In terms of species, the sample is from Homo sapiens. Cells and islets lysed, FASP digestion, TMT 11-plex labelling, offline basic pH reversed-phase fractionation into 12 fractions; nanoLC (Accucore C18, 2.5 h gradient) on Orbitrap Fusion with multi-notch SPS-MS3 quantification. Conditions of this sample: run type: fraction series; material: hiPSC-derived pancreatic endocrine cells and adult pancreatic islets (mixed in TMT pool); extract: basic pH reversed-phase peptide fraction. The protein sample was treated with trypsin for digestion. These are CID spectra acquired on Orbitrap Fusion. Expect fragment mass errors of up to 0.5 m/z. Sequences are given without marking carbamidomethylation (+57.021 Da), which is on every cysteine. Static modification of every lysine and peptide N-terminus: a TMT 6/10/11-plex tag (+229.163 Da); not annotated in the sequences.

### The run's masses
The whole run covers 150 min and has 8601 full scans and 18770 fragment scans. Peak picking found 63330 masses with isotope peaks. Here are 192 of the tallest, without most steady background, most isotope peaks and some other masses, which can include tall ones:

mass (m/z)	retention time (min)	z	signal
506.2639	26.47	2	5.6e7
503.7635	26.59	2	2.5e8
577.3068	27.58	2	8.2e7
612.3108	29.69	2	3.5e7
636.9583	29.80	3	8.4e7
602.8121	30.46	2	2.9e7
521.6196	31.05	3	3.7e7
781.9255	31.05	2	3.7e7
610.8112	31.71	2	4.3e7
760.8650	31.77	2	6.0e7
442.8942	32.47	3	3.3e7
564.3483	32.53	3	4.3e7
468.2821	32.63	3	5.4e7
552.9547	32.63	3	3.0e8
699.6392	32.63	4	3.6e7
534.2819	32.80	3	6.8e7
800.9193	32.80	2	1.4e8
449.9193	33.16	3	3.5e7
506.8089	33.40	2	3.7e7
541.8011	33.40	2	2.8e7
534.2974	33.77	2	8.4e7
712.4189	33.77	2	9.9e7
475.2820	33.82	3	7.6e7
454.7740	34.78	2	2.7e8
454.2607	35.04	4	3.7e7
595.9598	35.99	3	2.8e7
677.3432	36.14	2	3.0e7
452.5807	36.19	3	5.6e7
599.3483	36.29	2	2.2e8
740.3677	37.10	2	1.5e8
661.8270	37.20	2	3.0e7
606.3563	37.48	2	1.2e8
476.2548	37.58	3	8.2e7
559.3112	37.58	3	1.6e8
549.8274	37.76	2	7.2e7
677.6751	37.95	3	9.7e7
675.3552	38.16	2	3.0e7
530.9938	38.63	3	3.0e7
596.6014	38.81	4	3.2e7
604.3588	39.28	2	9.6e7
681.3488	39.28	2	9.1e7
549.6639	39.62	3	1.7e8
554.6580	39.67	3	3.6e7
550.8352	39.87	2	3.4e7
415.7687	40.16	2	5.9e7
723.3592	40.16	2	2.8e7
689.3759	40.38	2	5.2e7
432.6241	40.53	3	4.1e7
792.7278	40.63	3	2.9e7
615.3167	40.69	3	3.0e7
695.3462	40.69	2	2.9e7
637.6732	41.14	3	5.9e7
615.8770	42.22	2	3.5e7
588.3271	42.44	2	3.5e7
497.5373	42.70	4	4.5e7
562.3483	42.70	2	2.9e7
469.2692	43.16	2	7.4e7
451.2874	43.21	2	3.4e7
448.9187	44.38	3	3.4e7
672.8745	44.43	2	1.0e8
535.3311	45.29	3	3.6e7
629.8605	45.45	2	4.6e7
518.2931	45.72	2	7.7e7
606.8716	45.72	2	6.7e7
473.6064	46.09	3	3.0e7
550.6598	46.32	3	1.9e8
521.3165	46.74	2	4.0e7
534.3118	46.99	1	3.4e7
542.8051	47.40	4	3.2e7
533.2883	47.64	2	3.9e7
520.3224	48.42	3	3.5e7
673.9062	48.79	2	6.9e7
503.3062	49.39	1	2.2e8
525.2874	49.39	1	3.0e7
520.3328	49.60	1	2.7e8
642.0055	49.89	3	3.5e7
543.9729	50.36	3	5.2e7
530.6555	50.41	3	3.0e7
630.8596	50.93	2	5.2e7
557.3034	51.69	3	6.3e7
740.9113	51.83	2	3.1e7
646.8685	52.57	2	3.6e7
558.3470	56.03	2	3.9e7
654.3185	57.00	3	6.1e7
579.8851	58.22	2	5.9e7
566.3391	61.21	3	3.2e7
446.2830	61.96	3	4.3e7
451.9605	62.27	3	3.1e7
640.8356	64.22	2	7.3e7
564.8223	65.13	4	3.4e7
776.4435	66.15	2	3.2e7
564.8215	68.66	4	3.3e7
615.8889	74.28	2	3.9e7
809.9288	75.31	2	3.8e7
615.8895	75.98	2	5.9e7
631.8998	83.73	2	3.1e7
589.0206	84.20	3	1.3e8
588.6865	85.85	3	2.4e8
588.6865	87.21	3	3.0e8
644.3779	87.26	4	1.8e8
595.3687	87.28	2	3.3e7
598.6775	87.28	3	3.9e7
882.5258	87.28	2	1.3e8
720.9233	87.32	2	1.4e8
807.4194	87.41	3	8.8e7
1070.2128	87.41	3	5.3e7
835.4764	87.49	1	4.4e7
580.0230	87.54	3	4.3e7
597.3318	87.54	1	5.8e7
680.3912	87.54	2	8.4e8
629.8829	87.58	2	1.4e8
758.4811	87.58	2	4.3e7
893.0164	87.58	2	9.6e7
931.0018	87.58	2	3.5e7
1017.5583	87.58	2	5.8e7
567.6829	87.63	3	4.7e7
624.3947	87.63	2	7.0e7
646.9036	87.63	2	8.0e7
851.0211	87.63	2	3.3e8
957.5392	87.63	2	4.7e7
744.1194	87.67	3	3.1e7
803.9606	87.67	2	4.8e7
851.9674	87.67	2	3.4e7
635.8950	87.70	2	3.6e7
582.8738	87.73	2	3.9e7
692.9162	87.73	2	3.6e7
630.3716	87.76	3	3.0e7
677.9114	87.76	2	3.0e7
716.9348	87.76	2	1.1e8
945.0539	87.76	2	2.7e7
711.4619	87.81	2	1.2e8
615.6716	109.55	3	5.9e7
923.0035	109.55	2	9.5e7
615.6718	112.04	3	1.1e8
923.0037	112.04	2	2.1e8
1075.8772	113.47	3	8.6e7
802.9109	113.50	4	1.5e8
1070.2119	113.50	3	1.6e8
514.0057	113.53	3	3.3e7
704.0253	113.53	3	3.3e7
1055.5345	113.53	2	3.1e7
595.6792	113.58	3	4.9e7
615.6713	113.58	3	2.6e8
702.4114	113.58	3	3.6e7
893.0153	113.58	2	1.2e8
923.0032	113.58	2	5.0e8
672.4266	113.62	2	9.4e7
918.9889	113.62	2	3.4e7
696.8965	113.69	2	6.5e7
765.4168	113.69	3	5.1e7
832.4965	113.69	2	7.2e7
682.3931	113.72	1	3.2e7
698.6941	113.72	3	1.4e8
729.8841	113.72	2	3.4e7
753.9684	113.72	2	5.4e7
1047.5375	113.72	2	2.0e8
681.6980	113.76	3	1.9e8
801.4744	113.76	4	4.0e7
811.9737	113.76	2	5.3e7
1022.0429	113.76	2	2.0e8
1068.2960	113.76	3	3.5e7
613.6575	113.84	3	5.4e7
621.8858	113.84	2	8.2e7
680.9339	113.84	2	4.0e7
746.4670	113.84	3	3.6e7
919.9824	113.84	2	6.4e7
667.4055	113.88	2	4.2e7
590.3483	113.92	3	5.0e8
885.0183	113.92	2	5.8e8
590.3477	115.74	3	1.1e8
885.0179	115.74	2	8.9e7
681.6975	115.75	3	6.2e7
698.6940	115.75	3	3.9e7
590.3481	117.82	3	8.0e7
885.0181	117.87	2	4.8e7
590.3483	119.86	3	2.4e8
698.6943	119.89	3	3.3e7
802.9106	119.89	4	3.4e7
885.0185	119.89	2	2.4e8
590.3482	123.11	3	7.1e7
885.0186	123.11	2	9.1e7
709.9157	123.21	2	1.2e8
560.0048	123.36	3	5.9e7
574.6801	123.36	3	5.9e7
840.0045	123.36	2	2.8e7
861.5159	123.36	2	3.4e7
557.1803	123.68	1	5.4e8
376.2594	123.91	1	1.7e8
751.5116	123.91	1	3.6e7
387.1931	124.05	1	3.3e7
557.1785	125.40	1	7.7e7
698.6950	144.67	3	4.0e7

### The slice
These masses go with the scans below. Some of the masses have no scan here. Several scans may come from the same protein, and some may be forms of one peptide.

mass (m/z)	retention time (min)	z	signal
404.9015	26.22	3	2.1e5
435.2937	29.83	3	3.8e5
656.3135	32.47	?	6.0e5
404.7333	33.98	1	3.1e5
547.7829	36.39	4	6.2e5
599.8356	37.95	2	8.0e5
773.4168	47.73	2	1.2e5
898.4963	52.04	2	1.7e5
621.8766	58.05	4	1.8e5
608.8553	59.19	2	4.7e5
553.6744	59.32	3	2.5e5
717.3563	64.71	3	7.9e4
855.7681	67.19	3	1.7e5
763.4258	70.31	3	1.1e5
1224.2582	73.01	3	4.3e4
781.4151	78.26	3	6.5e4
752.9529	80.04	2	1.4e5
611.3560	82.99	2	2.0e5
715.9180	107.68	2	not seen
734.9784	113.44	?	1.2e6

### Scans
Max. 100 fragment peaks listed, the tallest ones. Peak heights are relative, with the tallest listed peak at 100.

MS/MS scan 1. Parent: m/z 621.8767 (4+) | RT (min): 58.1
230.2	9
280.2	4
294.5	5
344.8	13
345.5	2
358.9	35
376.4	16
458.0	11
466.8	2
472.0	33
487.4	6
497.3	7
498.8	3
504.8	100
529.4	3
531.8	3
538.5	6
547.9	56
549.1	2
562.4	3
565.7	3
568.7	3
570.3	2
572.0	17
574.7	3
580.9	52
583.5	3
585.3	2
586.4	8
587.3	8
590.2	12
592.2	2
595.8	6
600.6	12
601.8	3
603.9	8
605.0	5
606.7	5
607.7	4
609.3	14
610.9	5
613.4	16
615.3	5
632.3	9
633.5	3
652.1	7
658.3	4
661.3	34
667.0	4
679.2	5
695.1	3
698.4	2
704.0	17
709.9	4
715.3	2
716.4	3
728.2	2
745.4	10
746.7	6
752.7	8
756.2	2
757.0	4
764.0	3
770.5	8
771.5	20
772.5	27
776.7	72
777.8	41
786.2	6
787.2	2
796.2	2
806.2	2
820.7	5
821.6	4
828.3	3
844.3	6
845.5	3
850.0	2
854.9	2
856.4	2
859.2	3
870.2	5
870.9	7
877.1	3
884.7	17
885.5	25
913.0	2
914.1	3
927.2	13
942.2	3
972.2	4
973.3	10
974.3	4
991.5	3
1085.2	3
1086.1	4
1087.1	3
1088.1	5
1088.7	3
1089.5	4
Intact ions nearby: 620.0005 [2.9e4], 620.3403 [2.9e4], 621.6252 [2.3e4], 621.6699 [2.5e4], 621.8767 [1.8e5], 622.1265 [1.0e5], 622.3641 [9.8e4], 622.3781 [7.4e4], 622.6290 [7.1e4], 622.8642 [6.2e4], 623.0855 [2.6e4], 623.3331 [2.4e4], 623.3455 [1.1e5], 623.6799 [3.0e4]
Matched peaks:
* 376.4 = y1+
* 632.3 = y3+
* 745.4 = y4+
* 973.3 = y6+
* 716.4 = b2+
* 358.9 = b2++
* 472.0 = b4++
* 504.8 = b7+++
* 547.9 = b8+++
* 580.9 = b9+++
* 927.2 = b10++
* 661.3 = b11+++
* 704.0 = b12+++
* 633.5 = y3+ isotope
* 974.3 = y6+ isotope
Suggested sequence: KEPEPKDEVLQQK, 99%

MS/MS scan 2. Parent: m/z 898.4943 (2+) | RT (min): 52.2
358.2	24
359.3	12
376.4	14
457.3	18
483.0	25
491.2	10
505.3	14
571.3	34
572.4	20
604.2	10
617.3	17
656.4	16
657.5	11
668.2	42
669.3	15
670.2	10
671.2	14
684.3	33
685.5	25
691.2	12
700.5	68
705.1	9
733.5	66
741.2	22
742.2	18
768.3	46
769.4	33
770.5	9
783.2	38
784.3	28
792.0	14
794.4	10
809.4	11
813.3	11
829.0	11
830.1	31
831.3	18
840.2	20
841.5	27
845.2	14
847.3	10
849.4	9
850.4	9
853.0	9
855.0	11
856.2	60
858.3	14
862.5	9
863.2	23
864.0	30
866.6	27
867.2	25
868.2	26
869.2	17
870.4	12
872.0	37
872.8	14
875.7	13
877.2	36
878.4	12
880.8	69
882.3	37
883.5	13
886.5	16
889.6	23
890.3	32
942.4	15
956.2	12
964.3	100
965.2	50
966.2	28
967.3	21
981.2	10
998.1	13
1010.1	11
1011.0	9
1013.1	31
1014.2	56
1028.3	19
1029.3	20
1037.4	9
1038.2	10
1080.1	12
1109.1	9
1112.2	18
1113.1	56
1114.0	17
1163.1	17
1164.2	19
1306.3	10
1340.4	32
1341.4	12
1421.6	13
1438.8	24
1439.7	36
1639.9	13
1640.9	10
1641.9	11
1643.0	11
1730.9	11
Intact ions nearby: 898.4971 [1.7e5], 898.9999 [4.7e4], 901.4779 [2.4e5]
Matched peaks:
* 671.2 = y6+
* 768.3 = y7+
* 1438.8 = y14+
* 358.2 = b1+
* 457.3 = b2+
* 571.3 = b3+
* 684.3 = b4+
* 656.4 = a4+
* 889.6 = prec-H2O++
Suggested sequence: QVNIVGTSPPSQPSR, 99%

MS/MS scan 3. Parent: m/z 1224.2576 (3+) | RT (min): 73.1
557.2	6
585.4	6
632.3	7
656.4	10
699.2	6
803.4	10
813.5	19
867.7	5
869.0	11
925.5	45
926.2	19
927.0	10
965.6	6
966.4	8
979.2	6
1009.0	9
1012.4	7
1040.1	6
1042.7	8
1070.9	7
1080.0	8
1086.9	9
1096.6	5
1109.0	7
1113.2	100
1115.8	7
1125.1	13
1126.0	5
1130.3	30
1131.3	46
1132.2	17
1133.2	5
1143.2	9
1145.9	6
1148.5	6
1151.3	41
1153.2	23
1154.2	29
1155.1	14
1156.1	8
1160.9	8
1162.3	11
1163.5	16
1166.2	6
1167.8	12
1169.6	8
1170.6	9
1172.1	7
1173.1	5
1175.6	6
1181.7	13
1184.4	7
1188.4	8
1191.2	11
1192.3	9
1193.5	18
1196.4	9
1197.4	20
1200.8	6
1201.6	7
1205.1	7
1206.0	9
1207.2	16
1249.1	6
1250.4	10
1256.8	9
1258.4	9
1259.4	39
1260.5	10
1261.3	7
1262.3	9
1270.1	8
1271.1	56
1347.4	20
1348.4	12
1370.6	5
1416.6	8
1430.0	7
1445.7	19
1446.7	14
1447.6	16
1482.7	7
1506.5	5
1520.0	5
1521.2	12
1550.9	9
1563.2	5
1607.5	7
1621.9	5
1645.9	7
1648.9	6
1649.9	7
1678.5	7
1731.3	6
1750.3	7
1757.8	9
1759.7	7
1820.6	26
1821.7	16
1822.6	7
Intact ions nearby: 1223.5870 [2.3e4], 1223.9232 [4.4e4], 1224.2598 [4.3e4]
Matched peaks:
* 632.3 = y6+
* 1130.3 = y12+
* 1259.4 = y13+
* 1445.7 = y15+
* 1181.7 = y25++
* 1258.4 = y27++
* 803.4 = b16++
* 925.5 = b18++
* 1162.3 = b23++
* 1206.0 = b24++
* 1270.1 = b25++
* 966.4 = b8-NH3+
* 1260.5 = y13+ isotope
* 1446.7 = y15+ isotope
Suggested sequence: SAGRPDAVGLPGPGGSEDTASDVSEPSGSAVSSPGER selected as M+2, 85%

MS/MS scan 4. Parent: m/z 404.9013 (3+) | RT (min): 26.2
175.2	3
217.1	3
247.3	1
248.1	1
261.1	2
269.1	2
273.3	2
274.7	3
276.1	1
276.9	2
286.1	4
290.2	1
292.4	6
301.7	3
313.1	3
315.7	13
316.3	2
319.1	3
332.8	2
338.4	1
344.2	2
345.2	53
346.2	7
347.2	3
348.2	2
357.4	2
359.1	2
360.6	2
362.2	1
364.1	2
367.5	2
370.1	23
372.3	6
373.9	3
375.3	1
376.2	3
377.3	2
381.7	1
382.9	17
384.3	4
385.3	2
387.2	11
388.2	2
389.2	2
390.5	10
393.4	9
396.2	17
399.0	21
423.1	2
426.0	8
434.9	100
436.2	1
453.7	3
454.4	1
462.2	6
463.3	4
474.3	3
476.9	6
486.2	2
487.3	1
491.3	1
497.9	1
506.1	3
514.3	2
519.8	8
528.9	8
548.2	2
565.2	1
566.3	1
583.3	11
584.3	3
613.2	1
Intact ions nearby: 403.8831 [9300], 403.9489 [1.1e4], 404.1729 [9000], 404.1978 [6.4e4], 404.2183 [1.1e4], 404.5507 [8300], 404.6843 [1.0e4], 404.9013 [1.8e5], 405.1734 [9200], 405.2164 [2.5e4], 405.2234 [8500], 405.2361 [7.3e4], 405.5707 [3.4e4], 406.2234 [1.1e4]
Matched peaks:
* 175.2 = y1+
* 486.2 = y4+
* 583.3 = y5+
* 370.1 = y6++
* 434.9 = y7++
* 345.2 = b1+
* 474.3 = b2+
* 315.7 = b3++
* 519.8 = b7++
* 399.0 = prec-H2O+++
* 584.3 = y5+ isotope
Suggested sequence: DERPPTLR, 99%

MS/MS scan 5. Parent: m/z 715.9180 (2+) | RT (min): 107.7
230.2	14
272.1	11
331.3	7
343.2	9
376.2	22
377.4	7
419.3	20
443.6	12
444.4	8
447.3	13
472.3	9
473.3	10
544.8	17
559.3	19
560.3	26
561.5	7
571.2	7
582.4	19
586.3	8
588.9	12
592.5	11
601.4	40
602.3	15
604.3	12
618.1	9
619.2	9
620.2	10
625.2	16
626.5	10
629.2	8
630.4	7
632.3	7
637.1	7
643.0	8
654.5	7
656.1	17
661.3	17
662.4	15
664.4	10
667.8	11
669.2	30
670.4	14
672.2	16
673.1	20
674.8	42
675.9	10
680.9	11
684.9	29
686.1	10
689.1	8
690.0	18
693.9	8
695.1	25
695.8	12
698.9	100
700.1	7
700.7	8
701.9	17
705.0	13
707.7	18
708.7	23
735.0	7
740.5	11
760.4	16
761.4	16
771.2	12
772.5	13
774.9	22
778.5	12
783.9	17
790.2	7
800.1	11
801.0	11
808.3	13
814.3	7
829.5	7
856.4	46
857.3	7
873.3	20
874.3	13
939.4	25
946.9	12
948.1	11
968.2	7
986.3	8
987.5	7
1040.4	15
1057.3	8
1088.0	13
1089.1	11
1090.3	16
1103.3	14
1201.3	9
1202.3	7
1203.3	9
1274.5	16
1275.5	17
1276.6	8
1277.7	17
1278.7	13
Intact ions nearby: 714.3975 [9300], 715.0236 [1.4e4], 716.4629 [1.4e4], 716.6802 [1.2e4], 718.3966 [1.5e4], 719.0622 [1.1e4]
Matched peaks:
* 272.1 = y2+
* 560.3 = y5+
* 829.5 = y7+
* 544.8 = y10++
* 343.2 = b1+
* 740.5 = b5-H2O+
* 473.3 = y4+ or a3+
* 561.5 = y5+ isotope
Suggested sequence: LTGTRLSNSPR, 85%

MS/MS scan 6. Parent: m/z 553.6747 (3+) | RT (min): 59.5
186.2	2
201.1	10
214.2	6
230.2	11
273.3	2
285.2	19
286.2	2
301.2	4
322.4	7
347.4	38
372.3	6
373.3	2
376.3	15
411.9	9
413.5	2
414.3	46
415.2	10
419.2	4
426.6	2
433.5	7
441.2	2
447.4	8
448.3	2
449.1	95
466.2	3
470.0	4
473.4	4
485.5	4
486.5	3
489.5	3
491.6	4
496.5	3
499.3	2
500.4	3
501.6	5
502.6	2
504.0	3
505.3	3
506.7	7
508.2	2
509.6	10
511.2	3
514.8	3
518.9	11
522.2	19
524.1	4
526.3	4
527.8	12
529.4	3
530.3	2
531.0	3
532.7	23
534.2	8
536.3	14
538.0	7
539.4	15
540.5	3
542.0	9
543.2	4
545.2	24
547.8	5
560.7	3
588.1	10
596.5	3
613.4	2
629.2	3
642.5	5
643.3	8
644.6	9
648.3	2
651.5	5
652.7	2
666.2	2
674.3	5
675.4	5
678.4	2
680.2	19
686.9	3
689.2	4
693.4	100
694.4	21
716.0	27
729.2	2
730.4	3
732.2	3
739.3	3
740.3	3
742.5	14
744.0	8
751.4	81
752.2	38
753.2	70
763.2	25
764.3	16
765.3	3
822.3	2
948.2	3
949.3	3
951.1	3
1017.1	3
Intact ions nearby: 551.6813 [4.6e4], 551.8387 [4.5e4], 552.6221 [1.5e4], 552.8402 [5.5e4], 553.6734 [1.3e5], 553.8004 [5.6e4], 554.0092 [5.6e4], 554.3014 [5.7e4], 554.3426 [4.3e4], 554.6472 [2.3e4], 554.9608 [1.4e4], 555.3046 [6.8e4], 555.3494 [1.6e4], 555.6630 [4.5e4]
Matched peaks:
* 376.3 = y1+
* 539.4 = y2+
* 449.1 = y3++
* 588.1 = y5++
* 644.6 = y6++
* 680.2 = y7++
* 301.2 = b1+
* 372.3 = b2+
* 485.5 = b3+
* 763.2 = b5+
* 273.3 = a1+
* 373.3 = b2+ isotope
* 540.5 = y2+ isotope
* 764.3 = b5+ isotope
Suggested sequence: AAIYDKYK, 99%

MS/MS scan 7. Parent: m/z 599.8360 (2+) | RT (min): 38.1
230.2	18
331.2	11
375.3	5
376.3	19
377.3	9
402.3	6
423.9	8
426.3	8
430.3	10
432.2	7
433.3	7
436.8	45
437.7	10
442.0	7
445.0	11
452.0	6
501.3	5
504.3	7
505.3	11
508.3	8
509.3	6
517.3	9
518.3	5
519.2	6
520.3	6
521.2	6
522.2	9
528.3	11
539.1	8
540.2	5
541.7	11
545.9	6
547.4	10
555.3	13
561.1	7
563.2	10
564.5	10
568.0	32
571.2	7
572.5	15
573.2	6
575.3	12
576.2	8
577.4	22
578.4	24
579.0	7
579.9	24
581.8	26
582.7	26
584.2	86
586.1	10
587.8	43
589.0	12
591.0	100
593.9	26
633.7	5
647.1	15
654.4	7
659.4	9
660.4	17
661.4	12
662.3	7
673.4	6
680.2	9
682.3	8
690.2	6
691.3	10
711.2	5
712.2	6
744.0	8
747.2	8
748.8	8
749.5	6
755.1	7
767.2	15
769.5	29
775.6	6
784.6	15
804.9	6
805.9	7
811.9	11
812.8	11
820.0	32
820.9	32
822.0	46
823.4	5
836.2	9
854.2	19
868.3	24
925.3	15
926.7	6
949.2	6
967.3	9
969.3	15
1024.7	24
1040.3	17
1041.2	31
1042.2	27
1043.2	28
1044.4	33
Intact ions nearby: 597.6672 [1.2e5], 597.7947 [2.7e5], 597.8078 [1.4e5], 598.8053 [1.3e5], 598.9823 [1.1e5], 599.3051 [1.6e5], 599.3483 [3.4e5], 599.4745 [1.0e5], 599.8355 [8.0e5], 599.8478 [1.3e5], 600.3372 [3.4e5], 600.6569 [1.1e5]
Matched peaks:
* 432.2 = y4+
* 519.2 = y5+
* 682.3 = y6+
* 769.5 = y7+
* 868.3 = y8+
* 331.2 = b1+
* 430.3 = b2+
* 517.3 = b3+
* 680.2 = b4+
* 767.2 = b5+
* 1024.7 = b8+
* 501.3 = y5-H2O+
* 749.5 = b5-H2O+
* 402.3 = a2+
* 591.0 = prec-H2O++
Suggested sequence: TVSYSSLGR, 99%

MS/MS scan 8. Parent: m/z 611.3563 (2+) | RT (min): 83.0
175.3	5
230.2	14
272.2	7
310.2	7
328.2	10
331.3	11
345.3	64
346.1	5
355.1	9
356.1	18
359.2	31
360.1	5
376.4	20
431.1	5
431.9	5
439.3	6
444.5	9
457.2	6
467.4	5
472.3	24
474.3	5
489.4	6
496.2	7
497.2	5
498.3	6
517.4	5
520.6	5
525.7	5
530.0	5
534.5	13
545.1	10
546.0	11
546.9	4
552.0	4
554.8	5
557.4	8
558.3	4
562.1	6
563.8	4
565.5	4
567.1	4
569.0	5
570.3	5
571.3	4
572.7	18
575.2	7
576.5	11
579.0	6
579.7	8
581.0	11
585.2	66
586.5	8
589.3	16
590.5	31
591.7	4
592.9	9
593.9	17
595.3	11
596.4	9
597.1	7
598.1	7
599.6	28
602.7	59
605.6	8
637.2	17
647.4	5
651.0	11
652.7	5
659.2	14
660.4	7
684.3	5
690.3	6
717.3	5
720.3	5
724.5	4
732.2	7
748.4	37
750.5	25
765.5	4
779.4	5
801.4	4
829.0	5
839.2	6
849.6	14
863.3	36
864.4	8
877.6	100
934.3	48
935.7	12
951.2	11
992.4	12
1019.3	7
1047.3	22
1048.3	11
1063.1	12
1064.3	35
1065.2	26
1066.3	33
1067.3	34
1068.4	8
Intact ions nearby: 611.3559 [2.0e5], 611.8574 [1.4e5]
Matched peaks:
* 175.3 = y1+
* 345.3 = y3+
* 474.3 = y4+
* 637.2 = y5+
* 750.5 = y6+
* 863.3 = y7+
* 359.2 = b1+
* 472.3 = b2+
* 585.2 = b3+
* 748.4 = b4+
* 877.6 = b5+
* 934.3 = b6+
* 328.2 = y3-NH3+
* 457.2 = y4-NH3+
* 331.3 = a1+
* 557.4 = a3+
* 602.7 = prec-H2O++
* 360.1 = b1+ isotope
* 864.4 = y7+ isotope
Suggested sequence: ELLYEGLR, 99%

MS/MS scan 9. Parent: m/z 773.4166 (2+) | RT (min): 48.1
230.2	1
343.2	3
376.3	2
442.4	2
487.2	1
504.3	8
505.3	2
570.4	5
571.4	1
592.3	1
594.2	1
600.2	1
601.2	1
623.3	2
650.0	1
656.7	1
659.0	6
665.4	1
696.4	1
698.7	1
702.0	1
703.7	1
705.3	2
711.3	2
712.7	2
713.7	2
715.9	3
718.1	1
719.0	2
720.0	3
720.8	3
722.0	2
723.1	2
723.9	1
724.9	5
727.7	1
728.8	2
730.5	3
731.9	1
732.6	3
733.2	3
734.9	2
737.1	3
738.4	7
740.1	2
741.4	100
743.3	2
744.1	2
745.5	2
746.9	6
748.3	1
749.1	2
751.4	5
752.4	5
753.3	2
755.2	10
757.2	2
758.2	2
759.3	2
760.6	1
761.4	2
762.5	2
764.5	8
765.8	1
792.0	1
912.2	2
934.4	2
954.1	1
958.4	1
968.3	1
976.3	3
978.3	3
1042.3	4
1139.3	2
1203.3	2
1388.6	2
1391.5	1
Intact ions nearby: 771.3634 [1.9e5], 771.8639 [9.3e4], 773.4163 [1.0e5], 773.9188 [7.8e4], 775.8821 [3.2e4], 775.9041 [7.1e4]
Matched peaks:
* 504.3 = y4+
* 976.3 = y8+
* 343.2 = b1+
* 442.4 = b2+
* 570.4 = b3+
* 764.5 = prec-H2O++
* 505.3 = y4+ isotope
* 571.4 = b3+ isotope
Suggested sequence: IVQPM[+15.9949]IDQSNR, 90%

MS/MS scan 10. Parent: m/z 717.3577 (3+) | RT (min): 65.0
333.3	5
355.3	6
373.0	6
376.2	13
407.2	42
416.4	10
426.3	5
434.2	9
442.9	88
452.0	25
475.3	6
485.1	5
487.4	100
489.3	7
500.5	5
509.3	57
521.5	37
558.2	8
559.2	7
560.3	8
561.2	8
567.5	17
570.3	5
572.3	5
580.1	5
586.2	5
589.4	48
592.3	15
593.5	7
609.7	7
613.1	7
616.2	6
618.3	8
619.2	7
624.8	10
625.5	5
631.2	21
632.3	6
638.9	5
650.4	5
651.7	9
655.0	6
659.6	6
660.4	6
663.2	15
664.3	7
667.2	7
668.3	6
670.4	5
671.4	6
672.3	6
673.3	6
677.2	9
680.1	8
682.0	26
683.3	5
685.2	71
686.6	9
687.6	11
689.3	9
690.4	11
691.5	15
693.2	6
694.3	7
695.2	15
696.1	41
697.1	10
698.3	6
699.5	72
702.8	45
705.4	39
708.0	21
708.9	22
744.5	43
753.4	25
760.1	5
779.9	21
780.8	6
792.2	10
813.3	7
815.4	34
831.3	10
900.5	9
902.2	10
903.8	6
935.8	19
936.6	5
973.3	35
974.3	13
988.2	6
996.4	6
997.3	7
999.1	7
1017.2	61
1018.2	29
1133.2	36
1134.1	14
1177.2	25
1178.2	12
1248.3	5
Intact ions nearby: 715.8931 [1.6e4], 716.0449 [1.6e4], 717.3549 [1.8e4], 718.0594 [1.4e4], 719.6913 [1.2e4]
Matched peaks:
* 592.3 = y6+
* 663.2 = y7+
* 792.2 = y8+
* 1017.2 = y10+
* 509.3 = y10++
* 1177.2 = y11+
* 589.4 = y11++
* 1248.3 = y12+
* 624.8 = y12++
* 760.1 = y15++
* 560.3 = b3+
* 631.2 = b4+
* 902.2 = b7+
* 973.3 = b8+
* 1133.2 = b9+
* 567.5 = b9++
* 680.1 = b11++
* 744.5 = b12++
* 779.9 = b13++
* 815.4 = b14++
* 613.1 = b4-H2O+
* 813.3 = b6-H2O+
* 558.2 = b9-H2O++
* 935.8 = b17-H2O++
* 831.3 = b6+ or y17++
* 632.3 = b4+ isotope
* 664.3 = y7+ isotope
* 974.3 = b8+ isotope
* 1018.2 = y10+ isotope
* 1134.1 = b9+ isotope
* 1178.2 = y11+ isotope
Suggested sequence: CVAALSAACPQEAASTASR, 99%

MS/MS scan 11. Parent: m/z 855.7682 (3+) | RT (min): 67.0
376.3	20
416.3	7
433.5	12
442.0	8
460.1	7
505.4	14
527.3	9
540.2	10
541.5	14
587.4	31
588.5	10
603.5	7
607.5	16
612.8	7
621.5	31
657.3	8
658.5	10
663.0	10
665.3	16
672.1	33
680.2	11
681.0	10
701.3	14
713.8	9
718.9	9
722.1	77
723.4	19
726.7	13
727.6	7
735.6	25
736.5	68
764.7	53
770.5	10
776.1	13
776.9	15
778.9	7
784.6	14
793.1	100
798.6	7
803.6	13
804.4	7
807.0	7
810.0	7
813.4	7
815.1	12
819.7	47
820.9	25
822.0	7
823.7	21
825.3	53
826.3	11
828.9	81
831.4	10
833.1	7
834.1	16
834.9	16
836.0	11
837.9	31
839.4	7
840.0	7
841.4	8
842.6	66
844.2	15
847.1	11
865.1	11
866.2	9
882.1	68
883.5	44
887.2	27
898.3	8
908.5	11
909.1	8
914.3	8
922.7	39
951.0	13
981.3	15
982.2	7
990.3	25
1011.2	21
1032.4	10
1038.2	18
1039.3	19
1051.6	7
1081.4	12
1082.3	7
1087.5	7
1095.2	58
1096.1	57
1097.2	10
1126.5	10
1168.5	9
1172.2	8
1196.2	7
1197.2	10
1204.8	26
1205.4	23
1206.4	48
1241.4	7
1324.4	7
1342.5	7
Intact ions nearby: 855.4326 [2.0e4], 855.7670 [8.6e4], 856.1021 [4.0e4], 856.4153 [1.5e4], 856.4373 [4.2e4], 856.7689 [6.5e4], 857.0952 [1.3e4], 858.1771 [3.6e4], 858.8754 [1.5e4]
Matched peaks:
* 376.3 = y1+
* 665.3 = y3+
* 722.1 = y4+
* 882.1 = y5+
* 981.3 = y6+
* 1038.2 = y7+
* 1324.4 = y10+
* 587.4 = b1+
* 831.4 = b3+
* 416.3 = b3++
* 1081.4 = b5+
* 1241.4 = b6+
* 621.5 = b6++
* 1342.5 = b7+
* 672.1 = b7++
* 735.6 = b8++
* 764.7 = b9++
* 793.1 = b10++
* 842.6 = b11++
* 922.7 = b12++
* 951.0 = b13++
* 865.1 = y5-NH3+
* 813.4 = b3-H2O+
* 1095.2 = y8+ or b15++
* 588.5 = b1+ isotope
* 982.2 = y6+ isotope
* 1082.3 = b5+ isotope
Suggested sequence: KPFSYCTQGGVCGCEK, 99%

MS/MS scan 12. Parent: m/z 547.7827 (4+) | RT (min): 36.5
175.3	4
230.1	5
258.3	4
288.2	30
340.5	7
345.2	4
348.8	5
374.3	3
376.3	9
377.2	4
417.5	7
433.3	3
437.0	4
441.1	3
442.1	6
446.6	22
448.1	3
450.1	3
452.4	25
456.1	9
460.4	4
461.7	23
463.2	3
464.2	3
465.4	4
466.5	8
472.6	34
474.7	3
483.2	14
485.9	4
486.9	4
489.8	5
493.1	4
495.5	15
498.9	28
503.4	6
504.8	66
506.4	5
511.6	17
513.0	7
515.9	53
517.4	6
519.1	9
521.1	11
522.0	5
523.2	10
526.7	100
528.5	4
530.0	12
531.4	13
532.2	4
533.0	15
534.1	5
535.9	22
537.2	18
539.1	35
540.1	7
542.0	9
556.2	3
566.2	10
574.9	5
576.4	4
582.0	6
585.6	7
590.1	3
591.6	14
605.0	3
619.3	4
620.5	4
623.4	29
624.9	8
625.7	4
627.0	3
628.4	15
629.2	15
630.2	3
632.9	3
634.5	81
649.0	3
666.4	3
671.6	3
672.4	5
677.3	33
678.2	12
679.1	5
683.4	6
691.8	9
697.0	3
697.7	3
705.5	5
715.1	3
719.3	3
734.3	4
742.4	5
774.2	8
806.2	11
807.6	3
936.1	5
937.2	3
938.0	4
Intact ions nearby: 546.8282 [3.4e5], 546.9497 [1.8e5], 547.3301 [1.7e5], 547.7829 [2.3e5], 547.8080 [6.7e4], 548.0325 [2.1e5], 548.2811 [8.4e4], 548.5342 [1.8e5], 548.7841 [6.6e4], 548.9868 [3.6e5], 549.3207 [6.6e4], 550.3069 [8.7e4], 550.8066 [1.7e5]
Matched peaks:
* 288.2 = y2+
* 677.3 = y5+
* 806.2 = y6+
* 623.4 = b7++
* 691.8 = b8++
* 504.8 = b9+++
* 591.6 = b11+++
* 634.5 = b12+++
* 472.6 = y7++ or y9+++
* 678.2 = y5+ isotope
Suggested sequence: SEVNDKNHEMEEIR, 90%

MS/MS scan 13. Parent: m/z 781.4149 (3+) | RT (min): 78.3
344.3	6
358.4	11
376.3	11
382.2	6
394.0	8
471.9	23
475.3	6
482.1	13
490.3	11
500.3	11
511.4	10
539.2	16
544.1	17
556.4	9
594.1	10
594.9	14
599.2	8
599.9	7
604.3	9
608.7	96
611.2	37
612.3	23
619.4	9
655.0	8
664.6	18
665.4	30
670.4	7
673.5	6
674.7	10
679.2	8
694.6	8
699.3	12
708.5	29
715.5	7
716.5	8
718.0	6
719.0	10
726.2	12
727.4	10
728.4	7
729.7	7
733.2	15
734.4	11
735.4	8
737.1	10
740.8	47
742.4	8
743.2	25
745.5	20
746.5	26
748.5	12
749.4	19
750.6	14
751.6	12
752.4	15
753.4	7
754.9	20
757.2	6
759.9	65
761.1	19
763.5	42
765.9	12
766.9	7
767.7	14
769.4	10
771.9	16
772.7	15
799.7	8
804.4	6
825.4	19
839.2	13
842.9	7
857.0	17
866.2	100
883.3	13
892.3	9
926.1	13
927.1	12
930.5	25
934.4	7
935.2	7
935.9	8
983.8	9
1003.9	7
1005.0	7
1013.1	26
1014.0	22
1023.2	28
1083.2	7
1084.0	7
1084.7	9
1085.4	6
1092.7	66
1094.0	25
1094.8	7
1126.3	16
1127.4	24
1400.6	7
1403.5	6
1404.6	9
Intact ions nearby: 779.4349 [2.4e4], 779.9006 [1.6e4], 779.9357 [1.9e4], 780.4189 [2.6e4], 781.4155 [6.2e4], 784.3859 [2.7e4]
Matched peaks: none
Suggested sequence: unknown

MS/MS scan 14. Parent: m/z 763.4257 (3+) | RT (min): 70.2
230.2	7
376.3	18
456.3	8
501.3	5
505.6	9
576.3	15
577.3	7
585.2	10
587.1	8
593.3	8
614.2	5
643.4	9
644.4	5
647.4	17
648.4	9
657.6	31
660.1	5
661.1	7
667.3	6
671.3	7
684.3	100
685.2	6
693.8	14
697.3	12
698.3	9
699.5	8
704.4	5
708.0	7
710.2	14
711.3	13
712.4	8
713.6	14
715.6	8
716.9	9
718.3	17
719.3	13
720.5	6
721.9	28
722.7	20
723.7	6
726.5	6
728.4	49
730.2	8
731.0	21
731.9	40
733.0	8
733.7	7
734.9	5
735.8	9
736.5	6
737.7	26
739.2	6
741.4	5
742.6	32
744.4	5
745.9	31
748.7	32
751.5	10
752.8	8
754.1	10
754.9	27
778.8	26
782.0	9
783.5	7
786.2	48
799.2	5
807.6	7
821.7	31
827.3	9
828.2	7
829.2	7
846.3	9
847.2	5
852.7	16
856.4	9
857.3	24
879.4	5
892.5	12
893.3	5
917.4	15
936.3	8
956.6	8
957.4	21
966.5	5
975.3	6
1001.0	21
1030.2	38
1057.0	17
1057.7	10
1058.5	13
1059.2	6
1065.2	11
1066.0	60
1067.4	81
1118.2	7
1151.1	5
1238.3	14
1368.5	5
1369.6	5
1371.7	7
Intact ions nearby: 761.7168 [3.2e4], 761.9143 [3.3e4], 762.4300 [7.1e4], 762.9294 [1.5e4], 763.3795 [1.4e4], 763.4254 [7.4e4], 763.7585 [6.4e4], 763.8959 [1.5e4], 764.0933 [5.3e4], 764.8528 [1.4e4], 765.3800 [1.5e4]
Matched peaks:
* 376.3 = y1+
* 576.3 = y3+
* 647.4 = y4+
* 718.3 = y5+
* 846.3 = y6+
* 731.9 = y9++
* 852.7 = y11++
* 917.4 = y12++
* 456.3 = b2+
* 585.2 = b3+
* 827.3 = b5+
* 657.6 = b7++
* 721.9 = b8++
* 786.2 = b9++
* 821.7 = b10++
* 857.3 = b11++
* 892.5 = b12++
* 957.4 = b13++ or y7-H2O+
* 577.3 = y3+ isotope
* 847.2 = y6+ isotope
Suggested sequence: PEEIEKEEQAAAEK, 99%

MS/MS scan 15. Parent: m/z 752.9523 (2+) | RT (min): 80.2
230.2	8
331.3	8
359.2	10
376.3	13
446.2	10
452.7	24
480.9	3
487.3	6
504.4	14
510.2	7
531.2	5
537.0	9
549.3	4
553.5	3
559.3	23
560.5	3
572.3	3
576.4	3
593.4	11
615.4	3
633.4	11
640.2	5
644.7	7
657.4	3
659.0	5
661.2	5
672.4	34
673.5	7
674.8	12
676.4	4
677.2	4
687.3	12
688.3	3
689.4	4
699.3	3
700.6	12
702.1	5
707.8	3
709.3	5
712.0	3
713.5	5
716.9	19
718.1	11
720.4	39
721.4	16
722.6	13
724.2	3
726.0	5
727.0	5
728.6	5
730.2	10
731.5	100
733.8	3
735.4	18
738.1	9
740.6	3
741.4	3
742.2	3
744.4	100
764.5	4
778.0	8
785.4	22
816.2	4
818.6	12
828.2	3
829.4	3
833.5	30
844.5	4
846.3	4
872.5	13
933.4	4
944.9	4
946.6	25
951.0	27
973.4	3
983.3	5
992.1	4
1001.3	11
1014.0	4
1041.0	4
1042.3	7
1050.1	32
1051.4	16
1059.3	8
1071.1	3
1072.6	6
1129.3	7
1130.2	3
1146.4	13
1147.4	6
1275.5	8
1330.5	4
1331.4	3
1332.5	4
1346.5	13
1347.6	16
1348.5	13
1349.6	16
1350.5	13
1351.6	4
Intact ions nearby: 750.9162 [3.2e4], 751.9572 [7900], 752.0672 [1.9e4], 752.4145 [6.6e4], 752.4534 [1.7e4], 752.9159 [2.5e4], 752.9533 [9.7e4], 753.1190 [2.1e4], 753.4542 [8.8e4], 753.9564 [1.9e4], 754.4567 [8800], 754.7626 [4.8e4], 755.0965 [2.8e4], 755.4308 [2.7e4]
Matched peaks:
* 376.3 = y1+
* 504.4 = y2+
* 633.4 = y3+
* 720.4 = y4+
* 833.5 = y5+
* 946.6 = y6+
* 359.2 = b1+
* 446.2 = b2+
* 559.3 = b3+
* 672.4 = b4+
* 785.4 = b5+
* 872.5 = b6+
* 487.3 = y2-NH3+
* 615.4 = y3-H2O+
* 331.3 = a1+
* 531.2 = a3+
* 744.4 = prec-H2O++
* 560.5 = b3+ isotope
* 673.5 = b4+ isotope
* 721.4 = y4+ isotope
Suggested sequence: ESLLLSEQK, 99%

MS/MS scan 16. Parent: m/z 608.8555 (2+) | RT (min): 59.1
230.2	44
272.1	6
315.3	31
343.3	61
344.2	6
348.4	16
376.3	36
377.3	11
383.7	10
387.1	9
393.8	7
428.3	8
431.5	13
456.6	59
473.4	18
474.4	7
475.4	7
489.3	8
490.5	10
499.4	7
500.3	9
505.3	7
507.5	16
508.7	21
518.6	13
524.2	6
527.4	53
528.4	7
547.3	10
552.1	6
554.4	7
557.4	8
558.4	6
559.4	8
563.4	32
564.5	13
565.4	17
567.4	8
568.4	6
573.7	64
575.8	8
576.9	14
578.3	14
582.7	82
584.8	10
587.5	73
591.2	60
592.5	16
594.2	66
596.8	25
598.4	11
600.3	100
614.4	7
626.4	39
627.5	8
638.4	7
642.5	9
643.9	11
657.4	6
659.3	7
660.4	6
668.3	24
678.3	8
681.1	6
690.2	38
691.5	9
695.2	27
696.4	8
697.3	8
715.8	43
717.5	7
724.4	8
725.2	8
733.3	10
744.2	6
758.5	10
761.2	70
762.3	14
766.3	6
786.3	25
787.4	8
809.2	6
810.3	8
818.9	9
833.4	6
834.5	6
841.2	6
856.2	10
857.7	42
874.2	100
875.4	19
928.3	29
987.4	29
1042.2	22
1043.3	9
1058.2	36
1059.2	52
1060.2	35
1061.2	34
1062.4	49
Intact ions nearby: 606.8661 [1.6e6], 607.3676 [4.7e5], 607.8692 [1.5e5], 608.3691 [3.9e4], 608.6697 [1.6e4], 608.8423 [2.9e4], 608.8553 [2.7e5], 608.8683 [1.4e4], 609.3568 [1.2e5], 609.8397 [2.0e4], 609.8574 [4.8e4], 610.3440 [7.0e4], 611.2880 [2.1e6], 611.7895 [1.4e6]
Matched peaks:
* 591.2 = y5+
* 690.2 = y6+
* 761.2 = y7+
* 874.2 = y8+
* 343.3 = b1+
* 527.4 = b3+
* 626.4 = b4+
* 786.3 = b5+
* 928.3 = b7+
* 272.1 = y2-NH3+
* 744.2 = y7-NH3+
* 315.3 = a1+
* 428.3 = a2+
* 499.4 = a3+
* 528.4 = b3+ isotope
* 627.5 = b4+ isotope
* 762.3 = y7+ isotope
* 787.4 = b5+ isotope
* 875.4 = y8+ isotope
Suggested sequence: LLAVCAANR, 99%

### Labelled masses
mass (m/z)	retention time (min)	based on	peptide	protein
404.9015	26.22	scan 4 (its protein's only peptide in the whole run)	DERPPTLR	CRMP1 (rests on one peptide)
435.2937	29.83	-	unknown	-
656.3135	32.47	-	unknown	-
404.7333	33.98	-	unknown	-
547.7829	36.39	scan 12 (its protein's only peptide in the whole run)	SEVNDKNHEMEEIR	SMC1A (rests on one peptide)
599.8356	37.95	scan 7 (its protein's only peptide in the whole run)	TVSYSSLGR	TTC28 (rests on one peptide)
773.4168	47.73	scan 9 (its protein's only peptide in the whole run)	IVQPM[+15.9949]IDQSNR	MEIS3P1 (or a close relative) (rests on one peptide)
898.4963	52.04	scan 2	QVNIVGTSPPSQPSR	SDK2
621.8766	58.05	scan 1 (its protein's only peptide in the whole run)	KEPEPKDEVLQQK	MAP1A (rests on one peptide)
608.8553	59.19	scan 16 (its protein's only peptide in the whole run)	LLAVCAANR	ZMIZ1 (rests on one peptide)
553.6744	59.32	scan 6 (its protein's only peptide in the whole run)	AAIYDKYK	MRPL28 (rests on one peptide)
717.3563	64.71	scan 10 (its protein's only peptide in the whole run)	CVAALSAACPQEAASTASR	CAND2 (rests on one peptide)
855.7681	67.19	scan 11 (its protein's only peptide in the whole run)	KPFSYCTQGGVCGCEK	THSD7B (rests on one peptide)
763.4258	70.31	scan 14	PEEIEKEEQAAAEK	RPSA2 (or a close relative)
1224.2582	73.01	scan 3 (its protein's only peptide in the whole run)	SAGRPDAVGLPGPGGSEDTASDVSEPSGSAVSSPGER selected as M+2	CRMP1 (rests on one peptide)
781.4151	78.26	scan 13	unknown	-
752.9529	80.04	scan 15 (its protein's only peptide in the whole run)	ESLLLSEQK	CD320 (rests on one peptide)
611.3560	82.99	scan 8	ELLYEGLR	SDK2
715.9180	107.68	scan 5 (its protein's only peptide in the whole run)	LTGTRLSNSPR	FSIP2 (rests on one peptide)
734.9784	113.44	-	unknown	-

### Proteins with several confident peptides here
- Scans 2 and 8: 2 peptides of Protein sidekick-2 (SDK2, Q58EX2). These scans cover residues 1073-1087 and 1543-1550 of its 2172 residues.
- Scans 3 and 4: 2 peptides of Isoform LCRMP-1 of Dihydropyrimidinase-related protein 1 (CRMP1, Q14194-2). These scans cover residues 66-110 of its 686 residues.